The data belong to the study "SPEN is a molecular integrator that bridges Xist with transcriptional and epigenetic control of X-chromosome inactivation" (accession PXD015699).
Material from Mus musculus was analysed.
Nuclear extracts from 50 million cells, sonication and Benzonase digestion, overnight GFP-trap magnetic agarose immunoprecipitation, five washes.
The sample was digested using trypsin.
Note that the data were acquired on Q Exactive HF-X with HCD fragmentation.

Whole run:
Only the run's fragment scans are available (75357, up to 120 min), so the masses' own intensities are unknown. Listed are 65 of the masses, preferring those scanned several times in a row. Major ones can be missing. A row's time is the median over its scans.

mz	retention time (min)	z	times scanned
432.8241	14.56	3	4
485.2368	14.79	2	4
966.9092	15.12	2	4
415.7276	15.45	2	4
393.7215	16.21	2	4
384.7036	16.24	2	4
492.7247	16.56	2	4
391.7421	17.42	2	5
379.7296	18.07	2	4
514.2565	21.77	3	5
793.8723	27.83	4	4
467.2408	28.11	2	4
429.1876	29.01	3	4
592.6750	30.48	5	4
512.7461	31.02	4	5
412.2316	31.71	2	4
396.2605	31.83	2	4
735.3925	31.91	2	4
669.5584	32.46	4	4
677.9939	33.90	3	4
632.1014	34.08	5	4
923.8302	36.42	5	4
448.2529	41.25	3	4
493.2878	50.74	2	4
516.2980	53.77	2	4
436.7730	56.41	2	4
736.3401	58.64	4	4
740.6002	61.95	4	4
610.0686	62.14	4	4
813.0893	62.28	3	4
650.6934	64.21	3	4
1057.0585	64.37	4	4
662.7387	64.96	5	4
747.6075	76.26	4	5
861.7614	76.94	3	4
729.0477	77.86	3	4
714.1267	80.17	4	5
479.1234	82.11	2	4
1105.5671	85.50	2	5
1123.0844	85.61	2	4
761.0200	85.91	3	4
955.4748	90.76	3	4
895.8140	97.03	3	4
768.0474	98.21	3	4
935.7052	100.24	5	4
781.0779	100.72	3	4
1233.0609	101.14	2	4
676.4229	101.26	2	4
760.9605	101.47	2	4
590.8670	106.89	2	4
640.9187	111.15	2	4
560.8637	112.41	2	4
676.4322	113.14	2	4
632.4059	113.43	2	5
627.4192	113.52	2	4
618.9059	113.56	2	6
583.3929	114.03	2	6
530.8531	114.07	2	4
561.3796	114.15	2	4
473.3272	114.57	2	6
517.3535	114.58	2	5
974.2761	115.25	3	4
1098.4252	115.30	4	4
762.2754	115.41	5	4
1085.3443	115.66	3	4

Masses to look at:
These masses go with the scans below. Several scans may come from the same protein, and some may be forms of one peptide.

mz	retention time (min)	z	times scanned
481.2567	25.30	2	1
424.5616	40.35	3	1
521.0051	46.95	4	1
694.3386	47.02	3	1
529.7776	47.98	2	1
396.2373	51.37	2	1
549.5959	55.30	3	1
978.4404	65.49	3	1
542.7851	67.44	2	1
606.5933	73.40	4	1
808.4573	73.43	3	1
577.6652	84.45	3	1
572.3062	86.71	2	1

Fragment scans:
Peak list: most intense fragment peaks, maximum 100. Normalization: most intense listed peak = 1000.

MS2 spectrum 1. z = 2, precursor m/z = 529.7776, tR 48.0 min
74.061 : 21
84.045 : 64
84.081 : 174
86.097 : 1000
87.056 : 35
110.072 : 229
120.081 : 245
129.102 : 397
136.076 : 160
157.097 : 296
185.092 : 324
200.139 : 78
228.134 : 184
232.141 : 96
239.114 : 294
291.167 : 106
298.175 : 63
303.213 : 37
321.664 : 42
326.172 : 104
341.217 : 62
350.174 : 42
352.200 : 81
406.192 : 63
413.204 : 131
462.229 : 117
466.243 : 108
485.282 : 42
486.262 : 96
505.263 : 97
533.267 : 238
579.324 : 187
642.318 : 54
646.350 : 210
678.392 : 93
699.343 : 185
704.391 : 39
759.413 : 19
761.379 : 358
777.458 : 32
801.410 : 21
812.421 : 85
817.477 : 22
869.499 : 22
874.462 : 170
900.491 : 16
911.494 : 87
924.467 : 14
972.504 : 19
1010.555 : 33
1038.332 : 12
Peptide call: SPLDLATEGR [confident, 99%]
Peaks accounted for: 74.061 = immonium T, 84.045 = immonium E-H2O, 86.097 = immonium L/I, 157.097 = a2, 185.092 = b2, 232.141 = y2, 298.175 = b3, 326.172 = internal PLD, 413.204 = b4, 462.229 = y4, 486.262 = y9 2+, 533.267 = y5, 646.350 = y6, 761.379 = y7, 874.462 = y8

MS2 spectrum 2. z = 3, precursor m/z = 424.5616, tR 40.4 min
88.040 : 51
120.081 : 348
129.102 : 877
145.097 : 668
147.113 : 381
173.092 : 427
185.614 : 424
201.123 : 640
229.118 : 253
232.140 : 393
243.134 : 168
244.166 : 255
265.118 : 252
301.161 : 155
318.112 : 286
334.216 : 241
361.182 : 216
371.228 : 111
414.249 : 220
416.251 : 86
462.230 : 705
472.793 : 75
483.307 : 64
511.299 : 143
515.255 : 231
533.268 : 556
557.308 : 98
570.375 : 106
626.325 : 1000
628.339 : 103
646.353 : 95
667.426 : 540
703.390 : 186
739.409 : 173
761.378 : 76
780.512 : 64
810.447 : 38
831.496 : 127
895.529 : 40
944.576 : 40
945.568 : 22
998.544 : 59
Against scan 1, this peptide measures about 213.12 Da heavier. Shared peaks include that scan's y2, y4, y5, y6 and y7. Moved by the same mass: that scan's b3 to 511.299 (b5 here), b4 to 626.325 (b6 here).
Peptide call: GRSPLDLATEGR [confident, 99%]
Peaks accounted for: 88.040 = immonium D, 232.140 = y2, 301.161 = b3, 361.182 = y3, 462.230 = y4, 483.307 = a5, 511.299 = b5, 515.255 = y5-H2O, 533.268 = y5, 626.325 = b6, 628.339 = y6-H2O, 646.353 = y6, 739.409 = b7, 761.378 = y7, 810.447 = b8
Apparently also in the isolation window: TAVCDIPPRGLK (3+), giving 147.113 = y1, 173.092 = b2, 570.375 = y5, 667.426 = y6, 780.512 = y7, 895.529 = y8, 998.544 = y9

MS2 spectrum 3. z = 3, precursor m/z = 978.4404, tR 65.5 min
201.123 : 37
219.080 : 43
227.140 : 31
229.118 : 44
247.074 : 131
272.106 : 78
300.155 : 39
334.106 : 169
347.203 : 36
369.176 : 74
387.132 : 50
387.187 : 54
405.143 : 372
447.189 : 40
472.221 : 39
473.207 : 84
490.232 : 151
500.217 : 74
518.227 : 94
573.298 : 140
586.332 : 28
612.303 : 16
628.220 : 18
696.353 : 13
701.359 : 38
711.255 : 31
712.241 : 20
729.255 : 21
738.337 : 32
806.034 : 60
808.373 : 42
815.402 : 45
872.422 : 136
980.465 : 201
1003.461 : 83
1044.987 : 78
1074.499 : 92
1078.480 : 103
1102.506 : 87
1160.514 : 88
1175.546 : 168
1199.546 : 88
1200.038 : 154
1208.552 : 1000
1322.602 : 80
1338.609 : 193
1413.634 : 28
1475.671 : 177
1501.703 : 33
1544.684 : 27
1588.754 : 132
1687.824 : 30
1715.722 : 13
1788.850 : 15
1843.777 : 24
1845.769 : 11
Peptide call: ASMDLPDDEGNTVLHYTAMGNQPEATR [confident, 99%]
Peaks accounted for: 201.123 = internal TV, 219.080 = internal SM, 229.118 = internal DL, 247.074 = internal MD, 272.106 = b3-H2O, 334.106 = internal SMD, 347.203 = y3, 387.132 = b4-H2O, 405.143 = b4, 447.189 = internal SMDL, 490.232 = a5, 500.217 = b5-H2O, 518.227 = b5, 573.298 = y5, 628.220 = internal PDDEGN, 701.359 = y6, 738.337 = y13 2+, 815.402 = y7, 872.422 = y8, 980.465 = y18 2+, 1003.461 = y9, 1044.987 = y19 2+, 1074.499 = y10, 1102.506 = y20 2+, 1175.546 = y11, 1199.546 = y22-H2O 2+, 1200.038 = y22-NH3 2+, 1208.552 = y22 2+, 1322.602 = y24 2+, 1338.609 = y12, 1475.671 = y13, 1588.754 = y14, 1687.824 = y15

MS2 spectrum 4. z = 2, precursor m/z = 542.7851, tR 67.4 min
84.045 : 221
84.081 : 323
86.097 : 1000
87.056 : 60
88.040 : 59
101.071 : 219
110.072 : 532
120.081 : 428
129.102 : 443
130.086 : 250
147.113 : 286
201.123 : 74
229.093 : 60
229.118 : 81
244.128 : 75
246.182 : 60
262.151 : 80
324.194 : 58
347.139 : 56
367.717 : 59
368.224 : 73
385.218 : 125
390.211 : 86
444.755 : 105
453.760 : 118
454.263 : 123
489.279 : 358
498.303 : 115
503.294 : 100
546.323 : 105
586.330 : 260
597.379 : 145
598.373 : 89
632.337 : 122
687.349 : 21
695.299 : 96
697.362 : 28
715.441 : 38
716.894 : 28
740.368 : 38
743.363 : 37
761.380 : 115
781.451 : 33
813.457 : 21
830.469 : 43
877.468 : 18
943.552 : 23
Peptide call: [-17.0265]-QLVEELQSR [confident, 99%]
Peaks accounted for: 84.045 = a1, 86.097 = immonium L/I, 101.071 = immonium Q, 262.151 = y2, 324.194 = b3, 390.211 = y3, 503.294 = y4, 632.337 = y5, 743.363 = y6-H2O, 761.380 = y6
Apparently also in the isolation window: RLDLVHTAALMLDKNNLVK (4+), giving 147.113 = y1, 246.182 = y2, 385.218 = b3, 498.303 = b4, 830.469 = y7, 943.552 = y8

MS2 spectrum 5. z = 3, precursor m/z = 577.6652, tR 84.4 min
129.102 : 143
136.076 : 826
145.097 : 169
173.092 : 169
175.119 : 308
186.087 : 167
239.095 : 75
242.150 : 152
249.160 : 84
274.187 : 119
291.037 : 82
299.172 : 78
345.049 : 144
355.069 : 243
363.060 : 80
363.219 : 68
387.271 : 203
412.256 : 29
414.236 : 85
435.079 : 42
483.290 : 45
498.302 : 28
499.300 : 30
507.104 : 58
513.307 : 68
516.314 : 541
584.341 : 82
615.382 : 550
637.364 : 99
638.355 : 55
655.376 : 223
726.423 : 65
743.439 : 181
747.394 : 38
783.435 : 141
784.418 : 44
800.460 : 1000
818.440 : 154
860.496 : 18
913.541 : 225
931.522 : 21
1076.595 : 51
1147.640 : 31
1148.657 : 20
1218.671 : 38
Peptide call: TALQVAAYLGQVELVR [confident, 99%]
Peaks accounted for: 136.076 = immonium Y, 145.097 = a2, 173.092 = b2, 175.119 = y1, 186.087 = internal GQ, 242.150 = internal LQ, 274.187 = y2, 299.172 = internal QVA, 363.219 = y6-H2O 2+, 387.271 = y3, 412.256 = internal ALQV, 414.236 = b4, 498.302 = y4-H2O, 513.307 = b5, 516.314 = y4, 584.341 = b6, 615.382 = y5, 637.364 = b7-H2O, 638.355 = b7-NH3, 655.376 = b7, 726.423 = y6-NH3, 743.439 = y6, 783.435 = y7-NH3, 800.460 = y7, 818.440 = b8, 913.541 = y8, 931.522 = b9, 1147.640 = y10, 1218.671 = y11

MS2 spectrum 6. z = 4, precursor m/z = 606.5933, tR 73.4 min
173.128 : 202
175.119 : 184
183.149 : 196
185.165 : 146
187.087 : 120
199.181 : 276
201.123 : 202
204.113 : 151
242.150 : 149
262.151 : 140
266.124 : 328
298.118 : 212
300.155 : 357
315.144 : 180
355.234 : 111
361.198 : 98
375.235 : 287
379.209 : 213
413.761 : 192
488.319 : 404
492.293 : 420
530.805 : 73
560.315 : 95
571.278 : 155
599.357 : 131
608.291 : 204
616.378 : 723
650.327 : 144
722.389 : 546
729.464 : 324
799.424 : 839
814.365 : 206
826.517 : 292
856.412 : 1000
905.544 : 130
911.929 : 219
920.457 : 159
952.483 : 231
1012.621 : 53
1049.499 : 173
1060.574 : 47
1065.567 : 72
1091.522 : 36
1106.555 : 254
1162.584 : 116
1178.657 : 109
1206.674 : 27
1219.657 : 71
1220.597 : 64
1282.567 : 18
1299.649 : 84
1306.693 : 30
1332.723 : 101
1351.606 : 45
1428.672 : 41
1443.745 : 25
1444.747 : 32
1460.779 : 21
Peptide call: HQLLPLVADRAGGDPGPLQLLSR [confident, 99%]
Peaks accounted for: 173.128 = internal LS-CO, 175.119 = y1, 201.123 = internal LS, 242.150 = internal QL, 262.151 = y2, 266.124 = b2, 355.234 = internal QLL, 361.198 = b3-H2O, 375.235 = y3, 379.209 = b3, 413.761 = y7 2+, 488.319 = y4, 492.293 = b4, 599.357 = y5-NH3, 616.378 = y5, 722.389 = b14 2+, 729.464 = y6, 799.424 = b16 2+, 826.517 = y7
Apparently also in the isolation window: ADLVWQPWEHLESSWEKQR (4+), giving 300.155 = b3, 560.315 = y4, 920.457 = y7, 1049.499 = y8, 1162.584 = y9, 1299.649 = y10

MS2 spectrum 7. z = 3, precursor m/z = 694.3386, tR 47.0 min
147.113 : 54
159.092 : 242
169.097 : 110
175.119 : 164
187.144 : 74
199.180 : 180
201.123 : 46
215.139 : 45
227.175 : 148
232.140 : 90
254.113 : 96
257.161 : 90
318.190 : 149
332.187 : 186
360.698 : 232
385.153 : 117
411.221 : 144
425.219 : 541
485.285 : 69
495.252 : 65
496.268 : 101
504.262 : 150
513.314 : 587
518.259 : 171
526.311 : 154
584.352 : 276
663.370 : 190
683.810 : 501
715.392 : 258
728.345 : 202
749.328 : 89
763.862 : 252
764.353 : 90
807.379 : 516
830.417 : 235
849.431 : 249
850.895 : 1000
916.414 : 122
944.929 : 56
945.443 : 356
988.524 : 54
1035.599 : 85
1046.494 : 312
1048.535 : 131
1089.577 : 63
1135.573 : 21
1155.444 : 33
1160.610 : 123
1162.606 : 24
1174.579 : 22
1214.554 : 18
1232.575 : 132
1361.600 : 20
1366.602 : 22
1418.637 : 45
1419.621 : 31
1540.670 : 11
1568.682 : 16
Peptide call: RLQAGHGEWTDDMAPALGR [confident, 99%]
Peaks accounted for: 159.092 = immonium W, 169.097 = internal AP, 175.119 = y1, 232.140 = y2, 257.161 = y5 2+, 332.187 = b6 2+, 360.698 = b7 2+, 425.219 = b8 2+, 513.314 = y5, 518.259 = b9 2+, 526.311 = b5, 584.352 = y6, 663.370 = b6, 683.810 = b12 2+, 715.392 = y7, 749.328 = b13 2+, 830.417 = y8, 849.431 = b8, 945.443 = y9, 1046.494 = y10, 1214.554 = y11-H2O, 1232.575 = y11, 1366.602 = b12, 1418.637 = y13, 1568.682 = b14

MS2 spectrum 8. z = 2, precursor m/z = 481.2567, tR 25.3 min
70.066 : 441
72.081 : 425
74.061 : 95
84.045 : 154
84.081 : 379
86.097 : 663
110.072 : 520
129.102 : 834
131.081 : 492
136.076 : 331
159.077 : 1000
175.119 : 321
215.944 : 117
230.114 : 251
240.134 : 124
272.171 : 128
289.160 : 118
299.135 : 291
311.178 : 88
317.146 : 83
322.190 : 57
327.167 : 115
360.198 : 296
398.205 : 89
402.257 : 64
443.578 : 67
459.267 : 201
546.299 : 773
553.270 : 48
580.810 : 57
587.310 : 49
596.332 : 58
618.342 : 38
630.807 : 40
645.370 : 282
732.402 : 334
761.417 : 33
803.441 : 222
Peptide call: SAASVSVAGGR [confident, 99%]
Peaks accounted for: 72.081 = immonium V, 131.081 = a2, 159.077 = b2, 175.119 = y1, 230.114 = b3, 289.160 = y3, 299.135 = b4-H2O, 317.146 = b4, 360.198 = y4, 398.205 = b5-H2O, 459.267 = y5, 546.299 = y6, 645.370 = y7, 732.402 = y8, 803.441 = y9

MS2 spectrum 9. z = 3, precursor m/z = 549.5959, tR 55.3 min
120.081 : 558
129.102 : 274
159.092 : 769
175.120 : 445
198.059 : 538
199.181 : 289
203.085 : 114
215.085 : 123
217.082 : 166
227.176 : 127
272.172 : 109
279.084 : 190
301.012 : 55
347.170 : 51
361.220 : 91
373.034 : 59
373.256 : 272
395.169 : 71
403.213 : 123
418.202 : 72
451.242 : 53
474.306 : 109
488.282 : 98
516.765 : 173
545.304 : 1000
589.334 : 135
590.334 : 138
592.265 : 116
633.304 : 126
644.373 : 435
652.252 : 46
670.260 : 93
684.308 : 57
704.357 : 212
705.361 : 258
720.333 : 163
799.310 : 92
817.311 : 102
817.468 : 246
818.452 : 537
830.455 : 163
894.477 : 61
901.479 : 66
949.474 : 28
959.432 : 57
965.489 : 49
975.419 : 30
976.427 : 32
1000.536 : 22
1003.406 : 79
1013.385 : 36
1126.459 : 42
Peptide call: MAEHNSFWVGDVVR [confident, 99%]
Peaks accounted for: 120.081 = immonium F, 159.092 = immonium W, 175.120 = y1, 203.085 = b2, 373.256 = y3, 488.282 = y4, 545.304 = y5, 644.373 = y6, 652.252 = b6-H2O, 670.260 = b6, 799.310 = b7-H2O, 830.455 = y7, 975.419 = a8, 976.427 = a8 isotope, 1003.406 = b8
Apparently also in the isolation window: MM[+15.9949]LDDIVSR (2+), giving 279.084 = b2, 361.220 = y3, 474.306 = y4, 589.334 = y5, 704.357 = y6

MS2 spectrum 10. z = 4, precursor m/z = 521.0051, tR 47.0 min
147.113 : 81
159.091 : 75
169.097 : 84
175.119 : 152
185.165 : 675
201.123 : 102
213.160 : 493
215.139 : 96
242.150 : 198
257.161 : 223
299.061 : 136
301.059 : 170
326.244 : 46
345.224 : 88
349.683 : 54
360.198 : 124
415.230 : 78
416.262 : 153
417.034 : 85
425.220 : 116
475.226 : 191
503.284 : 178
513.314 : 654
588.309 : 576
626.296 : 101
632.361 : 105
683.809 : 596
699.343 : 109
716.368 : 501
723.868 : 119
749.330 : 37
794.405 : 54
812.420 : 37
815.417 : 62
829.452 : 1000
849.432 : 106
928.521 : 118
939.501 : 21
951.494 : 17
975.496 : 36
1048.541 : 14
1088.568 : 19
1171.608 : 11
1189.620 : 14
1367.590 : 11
The same neutral mass as scan 7, at another charge and at about the same time. Shared peaks include scan 7's b8, b8 2+, b12 2+, b13 2+, y1, y5 and y5 2+.
Peptide call: RLQAGHGEWTDDMAPALGR [probable, 90%]
Peaks accounted for: 159.091 = immonium W, 175.119 = y1, 242.150 = internal ALG, 257.161 = y5 2+, 345.224 = y3, 349.683 = y7-NH3 2+, 416.262 = y4, 425.220 = b8 2+, 513.314 = y5, 626.296 = b11 2+, 683.809 = b12 2+, 749.330 = b13 2+, 849.432 = b8
Apparently also in the isolation window: IVLQIDNAR (2+), giving 213.160 = b2, 326.244 = b3, 360.198 = y3, 475.226 = y4, 588.309 = y5, 716.368 = y6, 829.452 = y7, 928.521 = y8

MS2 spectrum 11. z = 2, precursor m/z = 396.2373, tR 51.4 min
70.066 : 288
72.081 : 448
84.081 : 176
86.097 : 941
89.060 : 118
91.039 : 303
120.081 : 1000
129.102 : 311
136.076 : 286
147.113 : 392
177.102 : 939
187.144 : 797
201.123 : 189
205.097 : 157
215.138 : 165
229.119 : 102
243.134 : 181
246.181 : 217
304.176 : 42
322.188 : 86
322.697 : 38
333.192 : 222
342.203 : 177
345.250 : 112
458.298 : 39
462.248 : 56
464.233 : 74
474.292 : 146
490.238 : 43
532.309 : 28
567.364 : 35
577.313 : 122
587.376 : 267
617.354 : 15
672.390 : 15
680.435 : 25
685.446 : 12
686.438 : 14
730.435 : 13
Peptide call: GFLEVVK [confident, 99%]
Peaks accounted for: 72.081 = immonium V, 84.081 = immonium K-NH3, 86.097 = immonium L/I, 120.081 = immonium F, 129.102 = y1-H2O, 147.113 = y1, 177.102 = a2, 201.123 = internal EV-CO, 205.097 = b2, 215.138 = internal LE-CO, 229.119 = internal EV, 243.134 = internal LE, 246.181 = y2, 342.203 = internal LEV, 345.250 = y3, 474.292 = y4, 587.376 = y5

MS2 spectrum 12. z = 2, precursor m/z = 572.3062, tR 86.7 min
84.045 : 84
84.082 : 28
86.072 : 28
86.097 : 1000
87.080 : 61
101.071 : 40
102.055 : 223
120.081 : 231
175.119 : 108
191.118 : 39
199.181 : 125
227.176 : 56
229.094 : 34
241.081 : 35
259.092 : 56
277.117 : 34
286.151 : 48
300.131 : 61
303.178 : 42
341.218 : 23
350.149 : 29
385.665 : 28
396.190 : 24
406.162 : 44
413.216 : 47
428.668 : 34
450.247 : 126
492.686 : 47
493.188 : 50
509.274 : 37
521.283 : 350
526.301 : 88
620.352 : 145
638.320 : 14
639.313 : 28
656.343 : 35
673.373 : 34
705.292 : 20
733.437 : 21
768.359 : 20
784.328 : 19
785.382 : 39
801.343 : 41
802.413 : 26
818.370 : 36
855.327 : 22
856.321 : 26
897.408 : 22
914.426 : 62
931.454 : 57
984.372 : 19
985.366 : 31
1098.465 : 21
Peptide call: no reliable match

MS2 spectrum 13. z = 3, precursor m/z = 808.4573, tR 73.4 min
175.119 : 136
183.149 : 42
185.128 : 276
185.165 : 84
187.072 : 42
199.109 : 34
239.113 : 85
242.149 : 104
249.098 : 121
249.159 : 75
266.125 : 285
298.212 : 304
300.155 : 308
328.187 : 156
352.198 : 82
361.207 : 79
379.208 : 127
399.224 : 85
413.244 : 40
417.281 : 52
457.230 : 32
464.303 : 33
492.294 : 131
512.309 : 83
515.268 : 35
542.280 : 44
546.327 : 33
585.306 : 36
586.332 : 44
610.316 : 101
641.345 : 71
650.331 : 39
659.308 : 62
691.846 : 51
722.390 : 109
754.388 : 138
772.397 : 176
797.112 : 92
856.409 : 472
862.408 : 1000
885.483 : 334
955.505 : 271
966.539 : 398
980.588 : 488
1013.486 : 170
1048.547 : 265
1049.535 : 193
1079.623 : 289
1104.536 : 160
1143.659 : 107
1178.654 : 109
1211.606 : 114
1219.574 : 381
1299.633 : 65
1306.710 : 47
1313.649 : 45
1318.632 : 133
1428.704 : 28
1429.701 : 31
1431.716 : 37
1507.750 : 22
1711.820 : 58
Same neutral mass as scan 6, at another charge and at about the same time. The peaks in common include that scan's b2, b3, b4, b14 2+ and y1.
Peptide call: HQLLPLVADRAGGDPGPLQLLSR [probable, 90%]
Peaks accounted for: 175.119 = y1, 249.098 = b2-NH3, 266.125 = b2, 379.208 = b3, 399.224 = internal LVAD, 492.294 = b4, 722.390 = b14 2+, 966.539 = y19 2+, 980.588 = y9, 1079.623 = y21 2+, 1143.659 = b10
Apparently also in the isolation window: AILVDLEPGTMDSVR (2+), giving 185.128 = b2, 298.212 = b3, 512.309 = b5, 862.408 = y8, 1104.536 = y10, 1318.632 = y12, 1431.716 = y13

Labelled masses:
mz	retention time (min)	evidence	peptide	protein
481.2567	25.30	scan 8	SAASVSVAGGR	a variant or close relative of Mib2
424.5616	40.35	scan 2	GRSPLDLATEGR	Mib2
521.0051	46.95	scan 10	RLQAGHGEWTDDMAPALGR	Mib2
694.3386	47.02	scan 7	RLQAGHGEWTDDMAPALGR	Mib2
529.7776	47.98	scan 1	SPLDLATEGR	Mib2
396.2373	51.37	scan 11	GFLEVVK	Mib2
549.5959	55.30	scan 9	MAEHNSFWVGDVVR	a variant or close relative of Mib2
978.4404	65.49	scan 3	ASMDLPDDEGNTVLHYTAMGNQPEATR	Mib2
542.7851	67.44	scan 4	[-17.0265]-QLVEELQSR	Mib2
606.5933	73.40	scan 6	HQLLPLVADRAGGDPGPLQLLSR	Mib2
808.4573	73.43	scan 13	HQLLPLVADRAGGDPGPLQLLSR	Mib2
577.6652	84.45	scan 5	TALQVAAYLGQVELVR	Mib2
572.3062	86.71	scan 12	unassigned	-

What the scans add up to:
- Scans 1, 2, 3, 4, 5, 6, 7, 8, 9, 10, 11 and 13: 10 peptides of E3 ubiquitin-protein ligase MIB2 (Mib2, Q8R516) or of its close relatives.